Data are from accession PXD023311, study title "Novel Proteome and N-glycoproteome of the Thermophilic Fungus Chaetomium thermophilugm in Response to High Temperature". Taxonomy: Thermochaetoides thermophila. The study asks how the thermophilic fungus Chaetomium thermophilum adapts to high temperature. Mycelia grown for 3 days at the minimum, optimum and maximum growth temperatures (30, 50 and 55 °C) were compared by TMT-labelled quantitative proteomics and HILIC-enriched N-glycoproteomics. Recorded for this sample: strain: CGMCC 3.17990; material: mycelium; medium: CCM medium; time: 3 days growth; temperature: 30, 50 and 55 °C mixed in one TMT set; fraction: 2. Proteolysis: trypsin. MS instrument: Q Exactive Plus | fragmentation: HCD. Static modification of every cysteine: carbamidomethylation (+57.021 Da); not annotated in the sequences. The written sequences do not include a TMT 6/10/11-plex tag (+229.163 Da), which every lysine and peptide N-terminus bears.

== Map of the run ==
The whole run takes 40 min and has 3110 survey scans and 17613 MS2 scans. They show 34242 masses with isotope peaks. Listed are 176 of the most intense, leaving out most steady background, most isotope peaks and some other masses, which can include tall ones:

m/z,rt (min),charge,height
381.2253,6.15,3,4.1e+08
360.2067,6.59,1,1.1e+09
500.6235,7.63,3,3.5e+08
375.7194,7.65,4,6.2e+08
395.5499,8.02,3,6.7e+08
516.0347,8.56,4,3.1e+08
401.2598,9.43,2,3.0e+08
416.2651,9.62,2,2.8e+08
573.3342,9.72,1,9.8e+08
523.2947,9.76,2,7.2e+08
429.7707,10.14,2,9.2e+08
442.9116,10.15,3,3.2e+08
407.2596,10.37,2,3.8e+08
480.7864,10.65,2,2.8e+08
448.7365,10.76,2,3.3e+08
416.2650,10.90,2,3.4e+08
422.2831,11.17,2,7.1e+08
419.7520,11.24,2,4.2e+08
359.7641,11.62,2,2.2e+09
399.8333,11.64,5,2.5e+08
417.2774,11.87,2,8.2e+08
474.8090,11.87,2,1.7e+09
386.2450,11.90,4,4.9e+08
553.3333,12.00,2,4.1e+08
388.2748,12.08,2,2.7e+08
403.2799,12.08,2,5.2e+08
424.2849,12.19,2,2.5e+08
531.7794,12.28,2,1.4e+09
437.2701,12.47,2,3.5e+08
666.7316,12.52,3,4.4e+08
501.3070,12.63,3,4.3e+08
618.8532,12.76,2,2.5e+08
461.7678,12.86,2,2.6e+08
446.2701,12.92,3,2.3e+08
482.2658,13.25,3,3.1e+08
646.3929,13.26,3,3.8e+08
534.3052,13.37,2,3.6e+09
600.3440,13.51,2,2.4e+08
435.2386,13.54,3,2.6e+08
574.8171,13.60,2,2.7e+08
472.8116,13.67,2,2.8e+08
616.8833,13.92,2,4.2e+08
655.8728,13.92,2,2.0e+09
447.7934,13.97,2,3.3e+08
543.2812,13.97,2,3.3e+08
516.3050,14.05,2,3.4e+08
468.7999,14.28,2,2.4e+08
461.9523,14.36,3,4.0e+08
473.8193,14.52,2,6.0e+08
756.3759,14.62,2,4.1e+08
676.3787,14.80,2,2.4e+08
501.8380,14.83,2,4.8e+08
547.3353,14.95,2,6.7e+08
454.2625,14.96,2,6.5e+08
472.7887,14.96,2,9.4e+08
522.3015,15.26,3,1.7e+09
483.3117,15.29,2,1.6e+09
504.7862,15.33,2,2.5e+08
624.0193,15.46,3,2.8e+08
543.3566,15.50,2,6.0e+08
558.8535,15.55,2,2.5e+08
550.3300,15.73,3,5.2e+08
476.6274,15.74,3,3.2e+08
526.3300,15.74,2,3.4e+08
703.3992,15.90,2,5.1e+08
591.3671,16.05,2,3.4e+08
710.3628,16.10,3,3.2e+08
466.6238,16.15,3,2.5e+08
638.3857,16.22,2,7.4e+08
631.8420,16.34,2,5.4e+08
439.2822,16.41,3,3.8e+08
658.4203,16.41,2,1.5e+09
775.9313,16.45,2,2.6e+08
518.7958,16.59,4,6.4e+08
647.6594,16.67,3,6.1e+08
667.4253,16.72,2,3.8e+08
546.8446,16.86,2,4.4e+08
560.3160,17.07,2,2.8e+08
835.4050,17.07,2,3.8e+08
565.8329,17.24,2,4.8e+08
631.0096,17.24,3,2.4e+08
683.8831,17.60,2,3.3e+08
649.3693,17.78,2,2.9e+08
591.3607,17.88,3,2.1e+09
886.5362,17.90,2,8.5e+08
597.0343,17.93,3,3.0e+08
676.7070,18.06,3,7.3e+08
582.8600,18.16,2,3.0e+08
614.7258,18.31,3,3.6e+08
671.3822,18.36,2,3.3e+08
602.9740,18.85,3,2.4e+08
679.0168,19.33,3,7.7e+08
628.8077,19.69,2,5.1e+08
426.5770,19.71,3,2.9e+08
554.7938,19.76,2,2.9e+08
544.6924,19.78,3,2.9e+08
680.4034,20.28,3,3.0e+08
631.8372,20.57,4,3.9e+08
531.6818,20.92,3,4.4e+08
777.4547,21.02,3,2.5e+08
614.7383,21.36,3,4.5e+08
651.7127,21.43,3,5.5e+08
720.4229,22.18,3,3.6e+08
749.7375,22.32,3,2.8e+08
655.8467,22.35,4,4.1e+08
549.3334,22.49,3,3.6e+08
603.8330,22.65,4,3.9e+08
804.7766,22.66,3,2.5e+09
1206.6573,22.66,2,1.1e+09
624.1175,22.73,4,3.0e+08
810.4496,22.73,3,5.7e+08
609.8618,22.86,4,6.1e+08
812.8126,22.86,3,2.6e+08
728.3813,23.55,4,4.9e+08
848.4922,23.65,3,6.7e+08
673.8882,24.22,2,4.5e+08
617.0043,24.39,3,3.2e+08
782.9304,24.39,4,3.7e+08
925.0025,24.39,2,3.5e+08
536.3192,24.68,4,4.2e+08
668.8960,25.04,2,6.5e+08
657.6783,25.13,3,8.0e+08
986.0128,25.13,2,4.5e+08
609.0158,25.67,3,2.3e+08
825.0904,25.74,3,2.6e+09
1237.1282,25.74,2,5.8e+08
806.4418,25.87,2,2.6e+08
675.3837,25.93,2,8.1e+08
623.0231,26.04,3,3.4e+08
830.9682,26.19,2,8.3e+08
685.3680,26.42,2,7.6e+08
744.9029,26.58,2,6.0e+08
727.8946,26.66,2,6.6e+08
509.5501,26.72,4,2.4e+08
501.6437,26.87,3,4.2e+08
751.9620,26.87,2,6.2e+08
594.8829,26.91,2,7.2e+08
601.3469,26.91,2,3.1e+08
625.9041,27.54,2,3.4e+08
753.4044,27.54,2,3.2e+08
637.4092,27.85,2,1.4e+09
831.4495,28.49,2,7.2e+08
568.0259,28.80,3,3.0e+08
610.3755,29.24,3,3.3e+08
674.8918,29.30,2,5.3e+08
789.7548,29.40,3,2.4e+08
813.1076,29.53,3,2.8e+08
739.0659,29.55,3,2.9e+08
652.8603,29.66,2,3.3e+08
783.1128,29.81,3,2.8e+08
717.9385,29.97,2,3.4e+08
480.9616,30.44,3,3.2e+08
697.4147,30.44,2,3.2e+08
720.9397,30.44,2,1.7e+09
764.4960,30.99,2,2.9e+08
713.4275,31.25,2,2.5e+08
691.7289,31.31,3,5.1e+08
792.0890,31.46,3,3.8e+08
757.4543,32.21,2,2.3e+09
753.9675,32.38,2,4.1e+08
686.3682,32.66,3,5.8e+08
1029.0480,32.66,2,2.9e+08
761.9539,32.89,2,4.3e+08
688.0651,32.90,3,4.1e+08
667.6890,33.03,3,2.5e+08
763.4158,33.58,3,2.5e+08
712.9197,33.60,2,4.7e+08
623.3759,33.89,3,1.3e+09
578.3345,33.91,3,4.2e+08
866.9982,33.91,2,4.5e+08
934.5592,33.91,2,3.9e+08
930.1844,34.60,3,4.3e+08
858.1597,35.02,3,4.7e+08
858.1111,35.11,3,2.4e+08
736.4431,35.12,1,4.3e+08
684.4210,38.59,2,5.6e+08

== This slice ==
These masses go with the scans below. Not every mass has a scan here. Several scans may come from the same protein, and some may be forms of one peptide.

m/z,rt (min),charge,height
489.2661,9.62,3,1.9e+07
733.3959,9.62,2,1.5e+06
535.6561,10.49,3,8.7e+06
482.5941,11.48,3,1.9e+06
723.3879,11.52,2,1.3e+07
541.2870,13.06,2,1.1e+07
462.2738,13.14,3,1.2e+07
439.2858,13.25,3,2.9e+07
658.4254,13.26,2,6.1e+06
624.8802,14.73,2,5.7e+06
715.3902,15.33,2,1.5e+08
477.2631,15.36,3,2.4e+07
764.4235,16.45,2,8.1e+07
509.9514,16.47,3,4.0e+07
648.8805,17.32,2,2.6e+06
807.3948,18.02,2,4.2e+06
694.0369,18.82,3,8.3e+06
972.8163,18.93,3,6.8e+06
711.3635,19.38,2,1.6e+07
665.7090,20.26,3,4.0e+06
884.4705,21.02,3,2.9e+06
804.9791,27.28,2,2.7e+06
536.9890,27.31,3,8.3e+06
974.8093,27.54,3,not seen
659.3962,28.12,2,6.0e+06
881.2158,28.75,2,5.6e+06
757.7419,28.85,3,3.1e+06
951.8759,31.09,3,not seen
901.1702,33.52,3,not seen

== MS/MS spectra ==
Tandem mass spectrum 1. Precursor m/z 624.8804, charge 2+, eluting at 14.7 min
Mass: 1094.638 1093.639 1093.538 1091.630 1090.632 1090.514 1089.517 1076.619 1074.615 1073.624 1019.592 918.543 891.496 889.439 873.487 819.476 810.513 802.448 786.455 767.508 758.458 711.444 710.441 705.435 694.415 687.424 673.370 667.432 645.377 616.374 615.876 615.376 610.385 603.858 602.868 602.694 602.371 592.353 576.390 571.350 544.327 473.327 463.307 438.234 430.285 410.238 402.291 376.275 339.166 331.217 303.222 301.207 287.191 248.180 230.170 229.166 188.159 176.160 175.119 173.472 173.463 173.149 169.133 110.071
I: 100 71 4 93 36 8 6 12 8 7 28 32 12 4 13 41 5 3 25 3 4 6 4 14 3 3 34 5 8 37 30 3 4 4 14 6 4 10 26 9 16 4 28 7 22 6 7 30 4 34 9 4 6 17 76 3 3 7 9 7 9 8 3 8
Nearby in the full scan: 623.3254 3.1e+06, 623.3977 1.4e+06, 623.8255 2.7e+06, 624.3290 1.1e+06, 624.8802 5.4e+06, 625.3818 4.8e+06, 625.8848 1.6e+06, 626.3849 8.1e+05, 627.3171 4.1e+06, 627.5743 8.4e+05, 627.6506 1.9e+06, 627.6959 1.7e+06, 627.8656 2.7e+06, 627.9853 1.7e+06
Explained peaks:
y1 +K 376.275
y2 +S 463.307
y3 +L 576.390
y4 +E 705.435
y5 +N 819.476
y5^2 410.238
y6 +V 918.543
b1 +T 331.217
b2 +V 430.285
b3 +N 544.327
b4 +E 673.370
b5 +L 786.455
b6 +S 873.487
y4-H2O 687.424
y5-NH3 802.448
a1 303.222
a2 402.291
a4 645.377
a5 758.458
precursor-H2O^2 615.876
intact tag 230.170
precursor-H2O^2 isotope 616.374
Assignment: TVNELSK
ID confidence: 0.99

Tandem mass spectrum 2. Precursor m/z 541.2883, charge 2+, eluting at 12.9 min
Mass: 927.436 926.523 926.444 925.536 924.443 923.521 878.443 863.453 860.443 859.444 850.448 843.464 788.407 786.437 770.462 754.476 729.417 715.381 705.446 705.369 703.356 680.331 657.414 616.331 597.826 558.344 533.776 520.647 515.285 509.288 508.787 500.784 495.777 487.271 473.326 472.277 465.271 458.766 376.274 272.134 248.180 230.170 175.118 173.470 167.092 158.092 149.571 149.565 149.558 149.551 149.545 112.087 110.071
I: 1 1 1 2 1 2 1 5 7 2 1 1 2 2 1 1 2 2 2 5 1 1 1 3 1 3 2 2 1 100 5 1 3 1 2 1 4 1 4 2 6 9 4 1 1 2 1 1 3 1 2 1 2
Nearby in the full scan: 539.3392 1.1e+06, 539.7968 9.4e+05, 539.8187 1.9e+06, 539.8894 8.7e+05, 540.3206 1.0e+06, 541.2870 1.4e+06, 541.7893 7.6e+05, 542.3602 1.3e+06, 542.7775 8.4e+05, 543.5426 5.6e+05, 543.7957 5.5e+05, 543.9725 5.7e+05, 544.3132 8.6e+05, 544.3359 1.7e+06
Explained peaks:
y1 +R 175.118
y7 705.369
b4 680.331
b6 +LG 850.448
y1-NH3 158.092
y3-NH3 272.134
y6-H2O 616.331
b3-CH4SO 515.285
b5-CH4SO 729.417
b6-CH4SO 786.437
b7-CH4SO 843.464
precursor-CH4SO^2 509.288
imm. R-NH3 112.087
intact tag 230.170
Assignment: M[+15.9949]AMTLGGR
ID confidence: 0.80
Could also be: MAM[+15.9949]TLGGR (prob. 0.05)

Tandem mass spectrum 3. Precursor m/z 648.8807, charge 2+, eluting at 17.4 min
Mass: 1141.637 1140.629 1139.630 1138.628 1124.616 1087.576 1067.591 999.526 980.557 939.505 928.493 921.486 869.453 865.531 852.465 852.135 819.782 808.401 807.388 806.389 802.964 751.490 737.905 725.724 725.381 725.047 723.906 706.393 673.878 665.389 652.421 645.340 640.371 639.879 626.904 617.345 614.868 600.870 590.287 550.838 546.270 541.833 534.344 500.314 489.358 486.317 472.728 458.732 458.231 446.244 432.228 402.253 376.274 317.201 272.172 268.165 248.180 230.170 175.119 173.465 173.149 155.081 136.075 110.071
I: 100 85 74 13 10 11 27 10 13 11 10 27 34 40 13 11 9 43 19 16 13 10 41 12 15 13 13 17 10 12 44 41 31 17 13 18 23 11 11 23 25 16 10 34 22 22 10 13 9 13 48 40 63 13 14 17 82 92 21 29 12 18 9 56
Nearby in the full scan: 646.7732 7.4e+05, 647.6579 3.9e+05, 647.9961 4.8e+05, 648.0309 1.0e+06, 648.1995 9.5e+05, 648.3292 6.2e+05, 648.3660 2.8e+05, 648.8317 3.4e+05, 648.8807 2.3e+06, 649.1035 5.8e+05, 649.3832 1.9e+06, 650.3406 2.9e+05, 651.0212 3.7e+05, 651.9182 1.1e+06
Explained peaks:
y1 +K 376.274
y2 +L 489.358
y3 +Y 652.421
y4 +V 751.490
y5 +N 865.531
y6 +D 980.557
b1 +S 317.201
b2 +D 432.228
b3 +N 546.270
b4 +V 645.340
b5 +Y 808.401
b6 +L 921.486
a4 617.345
precursor-H2O^2 639.879
precursor-NH3^2 640.371
imm. Y 136.075
intact tag 230.170
Assignment: SDNVYLK
ID confidence: 0.99

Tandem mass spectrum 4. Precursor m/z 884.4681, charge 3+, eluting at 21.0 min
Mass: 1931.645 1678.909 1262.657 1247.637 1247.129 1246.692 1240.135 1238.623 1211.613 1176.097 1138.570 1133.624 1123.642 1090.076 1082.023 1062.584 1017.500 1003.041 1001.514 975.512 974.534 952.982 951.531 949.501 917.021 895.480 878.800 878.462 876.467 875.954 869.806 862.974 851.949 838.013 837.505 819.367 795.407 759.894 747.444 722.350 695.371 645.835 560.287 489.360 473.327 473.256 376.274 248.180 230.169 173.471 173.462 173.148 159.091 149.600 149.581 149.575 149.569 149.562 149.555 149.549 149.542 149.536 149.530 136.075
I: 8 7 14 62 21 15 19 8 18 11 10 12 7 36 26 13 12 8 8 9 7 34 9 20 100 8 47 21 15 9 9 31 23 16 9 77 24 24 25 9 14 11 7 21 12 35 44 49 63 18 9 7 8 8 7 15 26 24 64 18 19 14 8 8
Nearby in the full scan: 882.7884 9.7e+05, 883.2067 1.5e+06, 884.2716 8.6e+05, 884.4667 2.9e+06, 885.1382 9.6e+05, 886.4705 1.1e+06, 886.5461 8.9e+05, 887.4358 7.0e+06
Explained peaks:
y1 +K 376.274
y2 +L 489.360
y4 +EE 747.444
y6 +SD 949.501
y7 +L 1062.584
y8 +A 1133.624
y9 +E 1262.657
y13^2 917.021
y14^2 +N[+0.9840] 974.534
y15^2 +G 1003.041
y17^2 +SS 1090.076
y19^2 +GD 1176.097
b3 +AGD 473.256
b4 +S 560.287
b7 +SGN[+0.9840] 819.367
b10^2 +GGK 645.835
b11^2 +V 695.371
b12^2 +E 759.894
b13^2 +A 795.407
b14^2 +L 851.949
b16^2 +SD 952.982
b17^2 +E 1017.500
b18^2 +E 1082.023
b19^2 +L 1138.570
precursor-H2O^3 878.462
precursor-NH3^3 878.800
intact tag 230.169
Assignment: AGDSSGN[+0.9840]GGKVEALSDEELK
ID confidence: 0.99

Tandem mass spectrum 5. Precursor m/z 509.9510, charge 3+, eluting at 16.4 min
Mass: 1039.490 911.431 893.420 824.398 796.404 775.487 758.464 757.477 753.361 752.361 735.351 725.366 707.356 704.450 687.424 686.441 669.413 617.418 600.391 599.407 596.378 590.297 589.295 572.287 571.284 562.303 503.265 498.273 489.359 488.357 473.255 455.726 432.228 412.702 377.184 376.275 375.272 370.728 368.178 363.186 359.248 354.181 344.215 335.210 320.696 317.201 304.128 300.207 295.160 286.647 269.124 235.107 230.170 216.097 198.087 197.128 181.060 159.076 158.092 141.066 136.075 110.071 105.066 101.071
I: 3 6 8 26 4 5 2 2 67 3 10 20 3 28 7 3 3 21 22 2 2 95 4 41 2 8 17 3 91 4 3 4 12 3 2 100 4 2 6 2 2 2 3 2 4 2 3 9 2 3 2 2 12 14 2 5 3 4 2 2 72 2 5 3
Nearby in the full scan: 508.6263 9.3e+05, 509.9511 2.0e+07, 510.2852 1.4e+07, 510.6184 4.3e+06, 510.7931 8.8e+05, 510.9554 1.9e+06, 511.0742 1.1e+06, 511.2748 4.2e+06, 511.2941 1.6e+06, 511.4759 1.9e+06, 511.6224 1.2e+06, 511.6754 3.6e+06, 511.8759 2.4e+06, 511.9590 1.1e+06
Explained peaks:
y1 +K 376.275
y2 +L 489.359
y3 +Q 617.418
y4 +S 704.450
y5 +A 775.487
b1 +S 317.201
b2 +D 432.228
b3 +A 503.265
b4 +S 590.297
b5 +Y 753.361
b6 +A 824.398
b7 +S 911.431
b8 +Q 1039.490
y1-NH3 359.248
y3-H2O 599.407
y3-NH3 600.391
y4-H2O 686.441
y4-NH3 687.424
y4-NH3^2 344.215
y5-H2O 757.477
y5-NH3 758.464
b4-H2O 572.287
b5-H2O 735.351
b7-H2O 893.420
a4 562.303
a5 725.366
a6 796.404
int AS-H2O 141.066
int AS 159.076
int SQ-H2O 198.087
int SQ 216.097
int YA 235.107
imm. Q 101.071
imm. Y 136.075
intact tag 230.170
Assignment: SDASYASQLK
ID confidence: 0.99

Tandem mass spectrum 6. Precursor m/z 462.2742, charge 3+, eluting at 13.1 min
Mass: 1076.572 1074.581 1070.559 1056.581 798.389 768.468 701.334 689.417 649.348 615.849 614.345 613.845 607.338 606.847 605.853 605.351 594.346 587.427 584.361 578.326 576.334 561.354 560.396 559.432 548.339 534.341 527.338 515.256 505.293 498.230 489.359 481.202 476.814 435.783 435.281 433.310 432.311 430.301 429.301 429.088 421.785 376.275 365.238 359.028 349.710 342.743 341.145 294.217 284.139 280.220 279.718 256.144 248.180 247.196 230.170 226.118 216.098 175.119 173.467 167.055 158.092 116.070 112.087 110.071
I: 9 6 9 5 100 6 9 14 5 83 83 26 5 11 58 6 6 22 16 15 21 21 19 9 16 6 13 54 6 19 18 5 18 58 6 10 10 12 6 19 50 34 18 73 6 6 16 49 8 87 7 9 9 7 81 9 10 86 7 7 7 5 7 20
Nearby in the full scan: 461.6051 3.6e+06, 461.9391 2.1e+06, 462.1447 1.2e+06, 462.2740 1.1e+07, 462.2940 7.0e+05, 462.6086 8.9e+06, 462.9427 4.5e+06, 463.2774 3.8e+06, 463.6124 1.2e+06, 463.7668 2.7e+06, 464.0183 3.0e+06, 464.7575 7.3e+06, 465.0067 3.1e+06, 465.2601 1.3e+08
Explained peaks:
y1 +R 175.119
y4 +PQD 515.256
y5 +W 701.334
y6 +P 798.389
b1 +K 587.427
b1^2 294.217
b2^2 +P 342.743
b3^2 +W 435.783
b5^2 +PQ 548.339
b6^2 +D 605.853
y1-NH3 158.092
y4-NH3 498.230
a1 559.432
int PQD 341.145
imm. R-NH3 112.087
intact tag 230.170
Assignment: KPWPQDR
ID confidence: 0.98

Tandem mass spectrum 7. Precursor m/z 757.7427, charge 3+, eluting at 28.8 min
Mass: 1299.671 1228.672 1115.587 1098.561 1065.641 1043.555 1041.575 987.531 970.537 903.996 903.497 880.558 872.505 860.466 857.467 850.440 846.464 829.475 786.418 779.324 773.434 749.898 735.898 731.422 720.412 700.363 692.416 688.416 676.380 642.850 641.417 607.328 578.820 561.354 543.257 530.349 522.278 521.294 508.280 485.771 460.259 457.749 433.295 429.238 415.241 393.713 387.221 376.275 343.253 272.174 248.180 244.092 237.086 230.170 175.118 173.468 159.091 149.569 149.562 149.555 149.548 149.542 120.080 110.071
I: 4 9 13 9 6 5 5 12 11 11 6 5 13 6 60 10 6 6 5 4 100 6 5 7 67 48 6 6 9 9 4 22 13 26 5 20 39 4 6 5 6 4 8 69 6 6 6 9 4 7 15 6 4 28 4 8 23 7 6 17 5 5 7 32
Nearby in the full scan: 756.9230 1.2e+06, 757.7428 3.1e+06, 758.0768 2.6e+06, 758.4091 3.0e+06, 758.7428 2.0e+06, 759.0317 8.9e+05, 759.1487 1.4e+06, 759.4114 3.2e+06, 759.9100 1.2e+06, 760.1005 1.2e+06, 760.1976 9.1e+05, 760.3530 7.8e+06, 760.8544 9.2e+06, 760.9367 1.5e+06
Explained peaks: no ion series assigned
Assignment: no confident match

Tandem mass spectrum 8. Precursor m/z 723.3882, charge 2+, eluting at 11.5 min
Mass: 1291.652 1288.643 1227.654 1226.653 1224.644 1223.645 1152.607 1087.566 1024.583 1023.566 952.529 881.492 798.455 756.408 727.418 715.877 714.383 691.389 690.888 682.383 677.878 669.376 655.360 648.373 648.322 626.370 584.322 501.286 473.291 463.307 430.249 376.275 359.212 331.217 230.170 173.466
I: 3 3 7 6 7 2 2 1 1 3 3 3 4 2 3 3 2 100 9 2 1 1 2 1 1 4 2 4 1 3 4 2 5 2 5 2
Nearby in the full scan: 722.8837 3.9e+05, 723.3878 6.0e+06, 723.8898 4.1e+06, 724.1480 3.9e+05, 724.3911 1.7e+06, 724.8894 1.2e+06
Explained peaks:
y1 +K 376.275
y2 +S 463.307
y3 +Y 626.370
y4 +T 727.418
y5 +A 798.455
y8 +AAM[+15.9949] 1087.566
b1 +E 359.212
b2 +A 430.249
b3 +A 501.286
b4 +M[+15.9949] 648.322
y6-CH4SO 881.492
y7-CH4SO 952.529
y8-CH4SO 1023.566
b4-CH4SO 584.322
b5-CH4SO 655.360
b6-CH4SO 756.408
a1 331.217
a3 473.291
precursor-CH4SO^2 691.389
precursor-H2O^2 714.383
intact tag 230.170
Assignment: EAAM[+15.9949]ATYSK
ID confidence: 0.99

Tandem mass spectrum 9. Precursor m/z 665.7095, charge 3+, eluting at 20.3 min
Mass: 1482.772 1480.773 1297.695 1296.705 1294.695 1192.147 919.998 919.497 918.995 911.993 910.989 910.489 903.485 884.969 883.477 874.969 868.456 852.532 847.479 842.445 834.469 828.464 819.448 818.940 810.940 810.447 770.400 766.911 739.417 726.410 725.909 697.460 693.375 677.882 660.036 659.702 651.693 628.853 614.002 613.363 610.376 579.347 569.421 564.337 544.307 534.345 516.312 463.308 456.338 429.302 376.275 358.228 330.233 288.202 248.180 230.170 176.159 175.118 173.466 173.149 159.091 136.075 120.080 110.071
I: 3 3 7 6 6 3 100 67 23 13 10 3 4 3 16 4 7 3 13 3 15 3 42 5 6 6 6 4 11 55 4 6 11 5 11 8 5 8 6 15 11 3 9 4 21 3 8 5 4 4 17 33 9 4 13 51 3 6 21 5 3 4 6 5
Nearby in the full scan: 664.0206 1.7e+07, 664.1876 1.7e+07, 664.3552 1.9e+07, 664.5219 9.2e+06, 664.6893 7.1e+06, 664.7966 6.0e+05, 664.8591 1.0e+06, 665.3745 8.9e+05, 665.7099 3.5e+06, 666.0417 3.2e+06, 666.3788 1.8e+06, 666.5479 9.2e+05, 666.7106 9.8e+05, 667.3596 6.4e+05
Explained peaks:
y1 +K 376.275
y2 +S 463.308
y3 +F 610.376
y4 +E 739.417
y5 +E 868.456
y6^2 +K 613.363
y7^2 +E 677.882
y8^2 +P 726.410
y9^2 +W 819.448
b1 +Q 358.228
b2 +W 544.307
b4 +PE 770.400
b5^2 +K 564.337
b6^2 +E 628.853
b7^2 +E 693.375
b8^2 +F 766.911
y9-H2O^2 810.447
y9-NH3^2 810.940
a1 330.233
a2 516.312
precursor-H2O^3 659.702
precursor-NH3^3 660.036
int PEKEE 842.445
imm. F 120.080
imm. W 159.091
intact tag 230.170
Assignment: QWPEKEEFSK
ID confidence: 0.99

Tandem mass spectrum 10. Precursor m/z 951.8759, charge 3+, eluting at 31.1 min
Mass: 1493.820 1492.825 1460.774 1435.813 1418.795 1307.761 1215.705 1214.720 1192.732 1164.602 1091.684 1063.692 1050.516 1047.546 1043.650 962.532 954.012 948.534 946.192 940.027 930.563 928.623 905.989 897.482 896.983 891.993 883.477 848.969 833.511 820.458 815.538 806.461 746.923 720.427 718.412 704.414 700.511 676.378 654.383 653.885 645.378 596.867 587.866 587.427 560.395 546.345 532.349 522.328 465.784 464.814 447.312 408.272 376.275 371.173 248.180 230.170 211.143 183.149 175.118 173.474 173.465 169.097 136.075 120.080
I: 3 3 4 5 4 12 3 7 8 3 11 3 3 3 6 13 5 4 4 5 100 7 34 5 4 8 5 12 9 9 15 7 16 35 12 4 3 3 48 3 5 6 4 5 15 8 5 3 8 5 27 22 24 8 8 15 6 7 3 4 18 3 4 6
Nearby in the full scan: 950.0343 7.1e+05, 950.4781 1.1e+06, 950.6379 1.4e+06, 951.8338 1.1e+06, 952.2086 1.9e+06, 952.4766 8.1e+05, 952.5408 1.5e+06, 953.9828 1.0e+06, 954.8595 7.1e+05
Explained peaks:
y1 +K 376.275
y2 +A 447.312
y3 +I 560.395
y4 +C 720.427
y5 +I 833.511
y6 +P 930.563
y6^2 465.784
y7 +L 1043.650
y7^2 522.328
y9 +GN 1214.720
y11 +GF 1418.795
b1 +K 587.427
b2 +I 700.511
b3 +D 815.538
b3^2 408.272
b4 +L 928.623
b4^2 464.814
b5 +Y 1091.684
b5^2 546.345
b6 +T 1192.732
b6^2 596.867
b7 +N[+0.9840] 1307.761
b7^2 654.383
b8 +Q 1435.813
b8^2 718.412
b9 +G 1492.825
b9^2 746.923
b10^2 +F 820.458
b11^2 +G 848.969
b12^2 +N 905.989
b13^2 +L 962.532
b6-H2O^2 587.866
b7-H2O^2 645.378
b12-H2O^2 896.983
b12-NH3^2 897.482
b13-NH3^2 954.012
a5 1063.692
precursor-NH3^3 946.192
int LP-CO 183.149
int LP 211.143
int PIC 371.173
imm. F 120.080
imm. Y 136.075
intact tag 230.170
b9 isotope 1493.820
Assignment: KIDLYTN[+0.9840]QGFGNLPICIAK
ID confidence: 0.98

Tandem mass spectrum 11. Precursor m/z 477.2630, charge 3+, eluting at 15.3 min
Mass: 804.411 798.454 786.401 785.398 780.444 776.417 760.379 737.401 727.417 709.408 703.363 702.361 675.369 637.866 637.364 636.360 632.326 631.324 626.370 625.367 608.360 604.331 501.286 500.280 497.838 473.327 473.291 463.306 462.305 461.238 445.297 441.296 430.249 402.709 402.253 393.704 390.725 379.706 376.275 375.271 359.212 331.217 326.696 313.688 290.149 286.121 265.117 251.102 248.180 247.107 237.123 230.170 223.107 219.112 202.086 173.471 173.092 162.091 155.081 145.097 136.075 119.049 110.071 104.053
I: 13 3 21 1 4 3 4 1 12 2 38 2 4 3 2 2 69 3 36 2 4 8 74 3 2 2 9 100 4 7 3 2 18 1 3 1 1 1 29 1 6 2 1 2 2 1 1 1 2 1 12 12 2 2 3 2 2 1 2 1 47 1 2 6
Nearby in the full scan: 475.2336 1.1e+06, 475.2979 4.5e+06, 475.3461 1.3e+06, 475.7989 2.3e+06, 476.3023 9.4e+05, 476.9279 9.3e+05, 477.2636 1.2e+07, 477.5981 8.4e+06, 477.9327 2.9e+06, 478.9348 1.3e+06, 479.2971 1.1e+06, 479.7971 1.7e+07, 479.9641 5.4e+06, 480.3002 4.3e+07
Compared with scan 8, this peptide measures about 15.99 Da lighter. The peaks in common include that scan's b1, b2, b3, y1, y2, y3, y4 and y5. Shifted by that mass: scan 8's b4 to 632.326.
Explained peaks:
y1 +K 376.275
y2 +S 463.306
y3 +Y 626.370
y3^2 313.688
y4 +T 727.417
y5 +A 798.454
b1 +E 359.212
b2 +A 430.249
b3 +A 501.286
b4 +M 632.326
b5 +A 703.363
b6 +T 804.411
y2-H2O 445.297
y3-H2O 608.360
y4-H2O 709.408
y5-H2O 780.444
y5-H2O^2 390.725
b6-H2O 786.401
a1 331.217
a2 402.253
a3 473.291
a4 604.331
a5 675.369
a6 776.417
int AT-CO 145.097
int AT-H2O 155.081
int AT 173.092
int YS-CO 223.107
int TY-CO 237.123
int TY-H2O 247.107
int YS 251.102
int TY 265.117
imm. M 104.053
imm. Y 136.075
intact tag 230.170
Assignment: EAAMATYSK
ID confidence: 0.99

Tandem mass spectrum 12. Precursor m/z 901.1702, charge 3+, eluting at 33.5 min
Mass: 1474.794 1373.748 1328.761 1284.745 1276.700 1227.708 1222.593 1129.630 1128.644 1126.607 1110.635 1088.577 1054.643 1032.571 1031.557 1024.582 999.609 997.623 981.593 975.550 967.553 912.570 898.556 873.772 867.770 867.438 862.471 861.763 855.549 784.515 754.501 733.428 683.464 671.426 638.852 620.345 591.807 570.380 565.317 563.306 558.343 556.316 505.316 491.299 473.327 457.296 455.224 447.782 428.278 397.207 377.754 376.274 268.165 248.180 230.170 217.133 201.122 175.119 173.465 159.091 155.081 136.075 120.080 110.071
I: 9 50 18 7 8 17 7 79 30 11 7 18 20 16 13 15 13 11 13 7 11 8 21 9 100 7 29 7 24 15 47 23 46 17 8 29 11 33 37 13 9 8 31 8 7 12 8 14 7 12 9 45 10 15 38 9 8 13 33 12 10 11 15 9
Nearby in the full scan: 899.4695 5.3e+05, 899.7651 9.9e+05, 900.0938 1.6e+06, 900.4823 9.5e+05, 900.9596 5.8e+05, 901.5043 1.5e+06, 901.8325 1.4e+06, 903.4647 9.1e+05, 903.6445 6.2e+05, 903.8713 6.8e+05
Explained peaks:
y1 +K 376.274
y2 +E 505.316
y3 +D 620.345
y4 +I 733.428
y5 +E 862.471
y6 +L 975.550
y7 +G 1032.571
y8 +P 1129.630
y8^2 565.317
y9 +F 1276.700
y9^2 638.852
y10 +P 1373.748
y11 +T 1474.794
b2 +NI 457.296
b3 +L 570.380
b4 +I 683.464
b5 +A 754.501
b6 +T 855.549
b7 +G 912.570
b8 +S 999.609
b9 +E 1128.644
b10 +V 1227.708
b11 +T 1328.761
y8-H2O^2 556.316
b8-H2O 981.593
b9-H2O 1110.635
int PG 155.081
int VT 201.122
int PGL 268.165
int PGLE 397.207
imm. F 120.080
intact tag 230.170
Assignment: NILIATGSEVTPFPGLEIDEK
ID confidence: 0.99

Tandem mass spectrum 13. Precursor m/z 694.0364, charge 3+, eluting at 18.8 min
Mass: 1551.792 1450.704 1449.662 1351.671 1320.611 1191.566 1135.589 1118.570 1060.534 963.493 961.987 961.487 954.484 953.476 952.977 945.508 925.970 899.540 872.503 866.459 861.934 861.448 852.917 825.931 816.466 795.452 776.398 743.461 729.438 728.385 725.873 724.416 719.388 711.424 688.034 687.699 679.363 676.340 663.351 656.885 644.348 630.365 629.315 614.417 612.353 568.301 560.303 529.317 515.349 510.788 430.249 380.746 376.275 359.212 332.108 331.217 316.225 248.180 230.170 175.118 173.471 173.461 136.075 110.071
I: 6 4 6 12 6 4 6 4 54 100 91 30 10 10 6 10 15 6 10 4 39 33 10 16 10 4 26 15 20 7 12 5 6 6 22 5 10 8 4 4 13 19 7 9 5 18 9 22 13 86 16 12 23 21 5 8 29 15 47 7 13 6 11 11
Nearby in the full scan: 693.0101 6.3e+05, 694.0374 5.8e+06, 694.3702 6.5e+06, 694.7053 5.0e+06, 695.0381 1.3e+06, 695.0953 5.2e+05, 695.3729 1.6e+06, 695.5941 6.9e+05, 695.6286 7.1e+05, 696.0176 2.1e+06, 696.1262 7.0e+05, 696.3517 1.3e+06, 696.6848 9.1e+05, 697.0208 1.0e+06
Explained peaks:
y1 +K 376.275
y3^2 +VR 316.225
y4^2 +E 380.746
y6^2 +ME 510.788
y7 +D 1135.589
y7^2 568.301
y9 +SE 1351.671
y9^2 676.340
y10^2 +V 725.873
y11 +T 1551.792
y11^2 776.398
y12^2 +V 825.931
y13^2 +A 861.448
b1 +E 359.212
b2 +A 430.249
b3 +V 529.317
b4 +T 630.365
b5 +V 729.438
b6 +S 816.466
b7 +E 945.508
b8 +D 1060.534
b9 +M 1191.566
b10 +E 1320.611
b11 +E 1449.662
b13^2 +VR 852.917
y2-NH3 515.349
y3-NH3 614.417
y4-NH3 743.461
y5-NH3 872.503
y7-NH3 1118.570
b4-H2O 612.353
b5-H2O 711.424
a1 331.217
precursor-H2O^3 688.034
int SED 332.108
intact tag 230.170
Assignment: EAVTVSEDMEEVRK
ID confidence: 0.99

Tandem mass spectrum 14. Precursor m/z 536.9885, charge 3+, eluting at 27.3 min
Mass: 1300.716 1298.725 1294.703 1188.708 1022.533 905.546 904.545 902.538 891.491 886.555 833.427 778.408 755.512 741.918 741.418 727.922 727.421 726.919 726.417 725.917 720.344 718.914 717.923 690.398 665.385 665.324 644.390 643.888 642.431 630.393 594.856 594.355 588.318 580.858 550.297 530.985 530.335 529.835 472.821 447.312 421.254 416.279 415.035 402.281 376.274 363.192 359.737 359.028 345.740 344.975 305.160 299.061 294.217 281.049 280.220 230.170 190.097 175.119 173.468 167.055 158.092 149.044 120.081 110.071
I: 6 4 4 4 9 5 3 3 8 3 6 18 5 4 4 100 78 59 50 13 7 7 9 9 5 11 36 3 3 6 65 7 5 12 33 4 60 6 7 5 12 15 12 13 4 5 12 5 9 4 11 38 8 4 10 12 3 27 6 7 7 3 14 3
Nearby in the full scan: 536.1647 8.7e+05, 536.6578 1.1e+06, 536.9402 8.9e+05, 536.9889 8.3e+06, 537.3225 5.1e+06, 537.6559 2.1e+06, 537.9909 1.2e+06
Explained peaks:
y1 +R 175.119
y3 +VF 421.254
y4 +E 550.297
y5 +D 665.324
y6 +L 778.408
y7 +I 891.491
y8 +M 1022.533
b1^2 +K 294.217
b2^2 +M 359.737
b3^2 +I 416.279
b4^2 +L 472.821
b5^2 +D 530.335
b6 +E 1188.708
b6^2 594.856
b7^2 +V 644.390
b8^2 +F 717.923
y1-NH3 158.092
y2-NH3 305.160
precursor-H2O^3 530.985
imm. F 120.081
intact tag 230.170
Assignment: KMILDEVFR
ID confidence: 0.99
Another precursor seems to contribute: TQEHMLLQLLR (3+), giving b3 588.318, y5 642.431, y6 755.512, y7 886.555

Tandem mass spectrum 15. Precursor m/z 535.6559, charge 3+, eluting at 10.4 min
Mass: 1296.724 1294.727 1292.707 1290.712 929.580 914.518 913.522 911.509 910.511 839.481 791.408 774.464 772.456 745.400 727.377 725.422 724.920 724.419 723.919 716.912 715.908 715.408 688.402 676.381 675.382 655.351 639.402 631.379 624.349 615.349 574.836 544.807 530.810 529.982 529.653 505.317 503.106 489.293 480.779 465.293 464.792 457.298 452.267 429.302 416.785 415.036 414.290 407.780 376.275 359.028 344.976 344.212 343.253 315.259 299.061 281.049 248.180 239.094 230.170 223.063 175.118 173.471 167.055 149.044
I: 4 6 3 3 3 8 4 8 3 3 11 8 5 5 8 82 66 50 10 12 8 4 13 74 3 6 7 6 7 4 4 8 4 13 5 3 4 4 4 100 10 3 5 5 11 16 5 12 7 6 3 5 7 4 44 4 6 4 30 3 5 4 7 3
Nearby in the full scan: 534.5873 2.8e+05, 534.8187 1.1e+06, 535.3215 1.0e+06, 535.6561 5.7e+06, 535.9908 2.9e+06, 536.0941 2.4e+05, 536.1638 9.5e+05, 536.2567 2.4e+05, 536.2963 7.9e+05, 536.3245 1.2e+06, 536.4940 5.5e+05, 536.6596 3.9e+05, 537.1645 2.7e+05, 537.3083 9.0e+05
Explained peaks:
y1 +K 376.275
y2 +E 505.317
y4 +GN 676.381
y5 +N[+0.9840] 791.408
y6^2 +K 574.836
y7^2 +L 631.379
b1 +N 344.212
b2 +L 457.298
b3^2 +K 407.780
b4 +N[+0.9840] 929.580
b4^2 465.293
b7^2 +GNE 615.349
a2 429.302
precursor-H2O^3 529.653
precursor-NH3^3 529.982
intact tag 230.170
Assignment: NLKN[+0.9840]GNEK
ID confidence: 0.99

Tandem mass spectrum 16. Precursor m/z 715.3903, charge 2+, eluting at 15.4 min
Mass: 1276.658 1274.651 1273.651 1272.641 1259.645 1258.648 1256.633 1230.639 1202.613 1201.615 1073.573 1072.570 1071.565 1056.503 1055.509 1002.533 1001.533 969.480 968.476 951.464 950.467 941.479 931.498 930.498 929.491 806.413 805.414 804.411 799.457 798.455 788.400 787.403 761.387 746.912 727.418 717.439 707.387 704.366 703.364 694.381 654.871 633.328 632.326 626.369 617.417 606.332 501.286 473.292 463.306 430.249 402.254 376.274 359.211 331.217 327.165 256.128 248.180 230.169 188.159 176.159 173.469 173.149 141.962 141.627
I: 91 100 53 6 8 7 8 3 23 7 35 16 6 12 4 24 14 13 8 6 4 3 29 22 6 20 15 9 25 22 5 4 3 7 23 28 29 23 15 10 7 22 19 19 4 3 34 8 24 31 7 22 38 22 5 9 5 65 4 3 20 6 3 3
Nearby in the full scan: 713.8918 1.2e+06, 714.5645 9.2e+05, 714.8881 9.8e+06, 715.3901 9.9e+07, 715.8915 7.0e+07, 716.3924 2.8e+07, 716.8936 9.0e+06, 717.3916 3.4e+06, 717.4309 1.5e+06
The same neutral mass as scan 11, at another charge and at about the same time. Shared peaks include that scan's b4, b5, b6, y1, y2, y3, y4 and y5.
Explained peaks:
y1 +K 376.274
y2 +S 463.306
y3 +Y 626.369
y4 +T 727.418
y5 +A 798.455
y6 +M 929.491
y8 +AA 1071.565
b1 +E 359.211
b2 +A 430.249
b3 +A 501.286
b4 +M 632.326
b5 +A 703.364
b6 +T 804.411
a1 331.217
a2 402.254
a3 473.292
intact tag 230.169
Assignment: EAAMATYSK
ID confidence: 0.99

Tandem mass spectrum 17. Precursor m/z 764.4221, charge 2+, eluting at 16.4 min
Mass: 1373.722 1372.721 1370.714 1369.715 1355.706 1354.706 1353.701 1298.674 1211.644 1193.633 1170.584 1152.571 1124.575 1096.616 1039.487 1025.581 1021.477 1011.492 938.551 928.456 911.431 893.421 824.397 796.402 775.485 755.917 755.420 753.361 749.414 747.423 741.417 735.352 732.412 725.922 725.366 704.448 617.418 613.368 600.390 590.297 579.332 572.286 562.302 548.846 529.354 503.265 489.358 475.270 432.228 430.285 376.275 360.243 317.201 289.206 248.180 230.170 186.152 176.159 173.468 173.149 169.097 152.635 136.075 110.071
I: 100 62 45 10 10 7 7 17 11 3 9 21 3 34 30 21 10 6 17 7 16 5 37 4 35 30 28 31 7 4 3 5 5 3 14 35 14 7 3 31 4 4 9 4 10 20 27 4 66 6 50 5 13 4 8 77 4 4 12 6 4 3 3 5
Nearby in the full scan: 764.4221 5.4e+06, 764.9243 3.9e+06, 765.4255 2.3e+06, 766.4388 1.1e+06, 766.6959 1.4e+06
Same neutral mass as scan 5, in a different charge state and at about the same time. Recurring here: that scan's b6, b7, b8, y1, y2, y3, y4 and y5.
Explained peaks:
y1 +K 376.275
y2 +L 489.358
y3 +Q 617.418
y4 +S 704.448
y5 +A 775.485
y6 +Y 938.551
y7 +S 1025.581
y8 +A 1096.616
y9 +D 1211.644
b1 +S 317.201
b2 +D 432.228
b3 +A 503.265
b4 +S 590.297
b5 +Y 753.361
b6 +A 824.397
b7 +S 911.431
b8 +Q 1039.487
b9 +L 1152.571
y3-NH3 600.390
y9-H2O 1193.633
b4-H2O 572.286
b5-H2O 735.352
b7-H2O 893.421
b8-H2O 1021.477
a1 289.206
a3 475.270
a4 562.302
a5 725.366
a6 796.402
a8 1011.492
a9 1124.575
precursor-H2O^2 755.420
imm. Y 136.075
intact tag 230.170
precursor-H2O^2 isotope 755.917
Assignment: SDASYASQLK
ID confidence: 0.99

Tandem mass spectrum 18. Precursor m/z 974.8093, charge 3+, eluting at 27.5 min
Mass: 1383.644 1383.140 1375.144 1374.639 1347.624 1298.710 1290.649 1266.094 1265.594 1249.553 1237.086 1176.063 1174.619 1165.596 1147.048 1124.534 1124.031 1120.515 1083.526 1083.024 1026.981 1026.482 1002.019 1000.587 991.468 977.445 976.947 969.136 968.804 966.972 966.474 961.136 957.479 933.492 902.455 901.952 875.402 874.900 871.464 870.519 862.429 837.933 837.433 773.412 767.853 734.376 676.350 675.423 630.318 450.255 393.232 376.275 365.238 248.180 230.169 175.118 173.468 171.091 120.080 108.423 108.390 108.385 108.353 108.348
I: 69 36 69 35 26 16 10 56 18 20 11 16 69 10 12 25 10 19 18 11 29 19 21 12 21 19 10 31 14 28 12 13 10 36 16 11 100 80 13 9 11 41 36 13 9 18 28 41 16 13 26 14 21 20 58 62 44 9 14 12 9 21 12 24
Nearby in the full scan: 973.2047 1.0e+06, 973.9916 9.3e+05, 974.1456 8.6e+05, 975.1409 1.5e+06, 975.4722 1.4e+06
Explained peaks:
y1 +R 175.118
y6 630.318
y8 +LQ 871.464
y11 +GFV 1174.619
y15^2 837.433
y16^2 +E 901.952
y17^2 +E 966.474
y19^2 +WE 1124.031
y21^2 +PE 1237.086
y22^2 +G 1265.594
b1 +Y 393.232
b2 +G 450.255
b4 +PE 676.350
b5 +W 862.429
b6 +E 991.468
b7 +E 1120.515
b8 +E 1249.553
b10^2 +ER 767.853
b12^2 +VD 874.900
b14^2 +GF 976.947
b15^2 +V 1026.482
b16^2 +L 1083.024
b17^2 +Q 1147.048
b22^2 1374.639
y17-H2O^2 957.479
a1 365.238
precursor-H2O^3 968.804
precursor-NH3^3 969.136
imm. F 120.080
intact tag 230.169
y15^2 isotope 837.933
b12^2 isotope 875.402
y16^2 isotope 902.455
b14^2 isotope 977.445
b15^2 isotope 1026.981
b16^2 isotope 1083.526
y19^2 isotope 1124.534
b22^2 isotope 1375.144
Assignment: YGPEWEEEERVDGFVLQGPVSDR
ID confidence: 0.99

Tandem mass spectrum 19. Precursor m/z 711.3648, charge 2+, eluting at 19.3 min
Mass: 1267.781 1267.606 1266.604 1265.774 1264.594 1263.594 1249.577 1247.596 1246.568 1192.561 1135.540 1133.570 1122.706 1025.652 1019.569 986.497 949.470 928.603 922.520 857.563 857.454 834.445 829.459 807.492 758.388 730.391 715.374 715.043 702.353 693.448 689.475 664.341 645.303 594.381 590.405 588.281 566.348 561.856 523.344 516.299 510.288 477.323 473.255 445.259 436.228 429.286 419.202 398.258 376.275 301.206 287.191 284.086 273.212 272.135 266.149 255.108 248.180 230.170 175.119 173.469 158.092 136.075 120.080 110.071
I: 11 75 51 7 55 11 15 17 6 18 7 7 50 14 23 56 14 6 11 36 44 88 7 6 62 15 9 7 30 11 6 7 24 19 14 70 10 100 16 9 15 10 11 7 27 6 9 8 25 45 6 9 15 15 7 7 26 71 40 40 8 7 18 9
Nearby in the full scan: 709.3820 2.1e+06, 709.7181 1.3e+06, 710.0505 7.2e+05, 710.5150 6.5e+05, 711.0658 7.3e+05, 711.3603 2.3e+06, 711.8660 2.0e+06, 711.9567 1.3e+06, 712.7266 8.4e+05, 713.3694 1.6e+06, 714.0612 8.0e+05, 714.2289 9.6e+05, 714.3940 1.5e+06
Explained peaks:
y1 +R 175.119
y3 +FN 436.228
y5 +VE 664.341
y7 +GL 834.445
y8 +D 949.470
y10 +GE 1135.540
b1 +G 287.191
b3 +GE 473.255
b4 +D 588.281
b5 +G 645.303
b6 +L 758.388
b7 +V 857.454
b8 +E 986.497
b9 +F 1133.570
y1-NH3 158.092
y2-NH3 272.135
y3-NH3 419.202
a3 445.259
a6 730.391
a7 829.459
precursor-H2O^2 702.353
imm. F 120.080
intact tag 230.170
Assignment: GGEDGLVEFNR
ID confidence: 0.99

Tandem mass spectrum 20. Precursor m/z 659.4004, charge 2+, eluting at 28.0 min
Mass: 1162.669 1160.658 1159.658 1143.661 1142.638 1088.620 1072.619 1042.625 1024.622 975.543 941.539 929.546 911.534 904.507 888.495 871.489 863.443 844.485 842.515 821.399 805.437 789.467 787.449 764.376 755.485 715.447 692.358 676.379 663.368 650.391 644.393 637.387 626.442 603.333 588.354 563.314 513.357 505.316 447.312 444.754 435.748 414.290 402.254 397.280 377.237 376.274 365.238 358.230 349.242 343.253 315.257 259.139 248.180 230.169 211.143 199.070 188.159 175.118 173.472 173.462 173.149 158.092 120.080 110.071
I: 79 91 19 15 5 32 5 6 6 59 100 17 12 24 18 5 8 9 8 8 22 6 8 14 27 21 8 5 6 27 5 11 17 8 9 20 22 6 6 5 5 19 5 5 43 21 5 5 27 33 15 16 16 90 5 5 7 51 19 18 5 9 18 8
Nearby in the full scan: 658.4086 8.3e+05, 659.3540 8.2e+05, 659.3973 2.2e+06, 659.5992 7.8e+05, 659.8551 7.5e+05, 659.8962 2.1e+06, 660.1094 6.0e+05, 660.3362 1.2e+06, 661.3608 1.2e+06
Explained peaks:
y1 +R 175.118
y5 563.314
y6 +E 692.358
y7 +L 805.437
y8 +V 904.507
y9 +A 975.543
b1 +L 343.253
b2 +A 414.290
b3 +V 513.357
b4 +L 626.442
b5 +E 755.485
b6 +S 842.515
b7 +S 929.546
b8 +L 1042.625
y1-NH3 158.092
y2-NH3 259.139
b7-H2O 911.534
b8-H2O 1024.622
a1 315.257
precursor-H2O^2 650.391
intact tag 230.169
Assignment: LAVLESSLTR
ID confidence: 0.99
Another precursor seems to contribute: FPELATIAAR (2+), giving b3 603.333, y7 715.447, b5 787.449, y8 844.485, b6 888.495, y9 941.539, b8 1072.619, b9 1143.661

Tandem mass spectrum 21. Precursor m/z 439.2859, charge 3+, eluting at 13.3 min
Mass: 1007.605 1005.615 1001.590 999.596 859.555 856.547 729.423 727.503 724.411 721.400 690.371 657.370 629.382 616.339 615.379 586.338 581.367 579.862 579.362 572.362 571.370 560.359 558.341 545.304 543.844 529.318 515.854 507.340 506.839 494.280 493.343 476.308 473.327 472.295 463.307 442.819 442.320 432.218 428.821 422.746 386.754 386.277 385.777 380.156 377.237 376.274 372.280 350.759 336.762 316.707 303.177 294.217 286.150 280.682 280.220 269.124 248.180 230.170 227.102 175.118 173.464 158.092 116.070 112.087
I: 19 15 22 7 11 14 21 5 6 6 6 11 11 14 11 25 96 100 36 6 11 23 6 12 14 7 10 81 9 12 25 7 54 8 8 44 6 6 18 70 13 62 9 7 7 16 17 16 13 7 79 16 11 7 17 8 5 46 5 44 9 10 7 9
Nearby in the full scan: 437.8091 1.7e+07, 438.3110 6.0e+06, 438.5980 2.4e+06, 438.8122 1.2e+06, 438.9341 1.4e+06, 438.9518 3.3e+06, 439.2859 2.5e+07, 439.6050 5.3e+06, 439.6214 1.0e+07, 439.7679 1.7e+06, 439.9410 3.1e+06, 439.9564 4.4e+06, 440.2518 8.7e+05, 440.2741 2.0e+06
Explained peaks:
y1 +R 175.118
y2 +Q 303.177
y3 +E 432.218
y4 +L 545.304
y5 +A 616.339
y6 +L 729.423
b1^2 +K 294.217
b2^2 +L 350.759
b3^2 +A 386.277
b4^2 +L 442.819
b5^2 +E 507.340
b6^2 +Q 571.370
y1-NH3 158.092
y2-NH3 286.150
imm. R-NH3 112.087
intact tag 230.170
Assignment: KLALEQR
ID confidence: 0.99

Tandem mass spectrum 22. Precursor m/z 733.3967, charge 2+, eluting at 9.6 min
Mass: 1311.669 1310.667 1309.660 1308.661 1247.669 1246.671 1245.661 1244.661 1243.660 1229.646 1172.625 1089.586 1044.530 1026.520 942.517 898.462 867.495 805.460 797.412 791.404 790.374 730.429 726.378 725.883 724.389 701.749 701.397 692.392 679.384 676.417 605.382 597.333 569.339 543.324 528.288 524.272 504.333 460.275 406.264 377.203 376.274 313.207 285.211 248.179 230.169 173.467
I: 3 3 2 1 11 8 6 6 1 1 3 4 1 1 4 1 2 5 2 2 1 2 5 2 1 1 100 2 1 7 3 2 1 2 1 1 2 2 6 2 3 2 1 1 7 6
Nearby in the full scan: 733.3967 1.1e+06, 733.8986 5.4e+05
Explained peaks:
y1 +K 376.274
y2 +Q 504.333
y3 +T 605.382
y4 +A 676.417
y5 +E 805.460
y6 +H 942.517
y7 +F 1089.586
b1 +M[+15.9949] 377.203
b2 +F 524.272
b4 +HE 790.374
b2-CH4SO 460.275
b3-CH4SO 597.333
b4-CH4SO 726.378
b5-CH4SO 797.412
b6-CH4SO 898.462
b7-CH4SO 1026.520
precursor-CH4SO^2 701.397
precursor-H2O^2 724.389
intact tag 230.169
Assignment: M[+15.9949]FHEATQK
ID confidence: 0.90

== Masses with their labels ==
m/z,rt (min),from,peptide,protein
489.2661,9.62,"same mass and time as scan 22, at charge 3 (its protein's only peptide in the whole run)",M[+15.9949]FHEATQK,"C-1-tetrahydrofolate synthase, cytoplasmic (G0S9H4) (rests on one peptide)"
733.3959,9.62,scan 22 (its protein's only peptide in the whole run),M[+15.9949]FHEATQK,"C-1-tetrahydrofolate synthase, cytoplasmic (G0S9H4) (rests on one peptide)"
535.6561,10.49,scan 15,NLKN[+0.9840]GNEK,Ribosomal protein L18-like protein (G0S9B5)
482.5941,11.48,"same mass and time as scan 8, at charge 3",EAAM[+15.9949]ATYSK,CTHT_0048590
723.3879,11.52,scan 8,EAAM[+15.9949]ATYSK,CTHT_0048590
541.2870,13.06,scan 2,M[+15.9949]AMTLGGR (site uncertain),Mitochondrial respiratory chain complexes assembly protein rca1-like protein (G0S820)
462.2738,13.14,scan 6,KPWPQDR,HTH La-type RNA-binding domain-containing protein (G0S0G5)
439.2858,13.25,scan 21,KLALEQR,HTH La-type RNA-binding domain-containing protein (G0S0G5)
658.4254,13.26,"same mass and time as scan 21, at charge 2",KLALEQR,HTH La-type RNA-binding domain-containing protein (G0S0G5)
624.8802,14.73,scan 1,TVNELSK,Endoplasmic reticulum lectin (G0RYW4)
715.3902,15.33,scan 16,EAAMATYSK,CTHT_0048590
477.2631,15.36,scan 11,EAAMATYSK,CTHT_0048590
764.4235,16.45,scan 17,SDASYASQLK,Putative thiamin pyrophosphate binding protein (G0S3I7)
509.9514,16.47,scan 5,SDASYASQLK,Putative thiamin pyrophosphate binding protein (G0S3I7)
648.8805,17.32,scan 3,SDNVYLK,Ribosomal protein L18-like protein (G0S9B5)
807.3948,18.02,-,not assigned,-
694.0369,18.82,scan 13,EAVTVSEDMEEVRK,DUF1749-domain-containing protein (G0S5F0)
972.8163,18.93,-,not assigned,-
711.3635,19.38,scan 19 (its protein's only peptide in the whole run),GGEDGLVEFNR,Sidoreflexin (G0S425) (rests on one peptide)
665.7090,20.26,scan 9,QWPEKEEFSK,Mitochondrial respiratory chain complexes assembly protein rca1-like protein (G0S820)
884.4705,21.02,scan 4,AGDSSGN[+0.9840]GGKVEALSDEELK,Endoplasmic reticulum lectin (G0RYW4)
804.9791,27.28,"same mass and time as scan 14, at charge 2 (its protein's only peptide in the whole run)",KMILDEVFR,Mitogen-activated protein kinase (G0SEI6) (rests on one peptide)
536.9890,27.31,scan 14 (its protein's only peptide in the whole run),KMILDEVFR,Mitogen-activated protein kinase (G0SEI6) (rests on one peptide)
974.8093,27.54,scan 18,YGPEWEEEERVDGFVLQGPVSDR,DUF1749-domain-containing protein (G0S5F0)
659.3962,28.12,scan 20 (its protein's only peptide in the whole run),LAVLESSLTR,DUF155 domain-containing protein (G0S280) (rests on one peptide)
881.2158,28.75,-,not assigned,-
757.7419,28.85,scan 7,not assigned,-
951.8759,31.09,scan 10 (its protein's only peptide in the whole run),KIDLYTN[+0.9840]QGFGNLPICIAK,"C-1-tetrahydrofolate synthase, cytoplasmic (G0S9H4) (rests on one peptide)"
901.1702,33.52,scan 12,NILIATGSEVTPFPGLEIDEK,CTHT_0048590

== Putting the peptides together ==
- Scans 1 and 4: 2 peptides of Endoplasmic reticulum lectin (CTHT_0000800, G0RYW4, Chaetomium thermophilum). These scans cover residues 134-140 and 437-456 of its 570 residues.
- Scans 2 and 9: 2 peptides of Mitochondrial respiratory chain complexes assembly protein rca1-like protein (CTHT_0029080, G0S820, Chaetomium thermophilum). These scans cover residues 777-784 and 898-907 of its 953 residues.
- Scans 3 and 15: 2 peptides of Ribosomal protein L18-like protein (CTHT_0045230, G0S9B5, Chaetomium thermophilum). These scans cover residues 49-55 and 98-105 of its 213 residues.
- Scans 6 and 21: 2 peptides of HTH La-type RNA-binding domain-containing protein (CTHT_0009940, G0S0G5, Chaetomium thermophilum). These scans cover residues 936-942 and 1013-1019 of its 1051 residues.
- Scans 8, 11, 12 and 16: 2 peptides of Dihydrolipoamide dehydrogenase (CTHT_0048590, G0SB20, Chaetomium thermophilum). These scans cover residues 175-195 and 492-500 of its 504 residues.
- Scans 10 and 22: 2 peptides of C-1-tetrahydrofolate synthase, cytoplasmic (CTHT_0045900, G0S9H4, Chaetomium thermophilum). These scans cover residues 593-600 and 987-1005 of its 1074 residues.
- Scans 13 and 18: 2 peptides of DUF1749-domain-containing protein (CTHT_0024570, G0S5F0, Chaetomium thermophilum). These scans cover residues 152-188 of its 329 residues.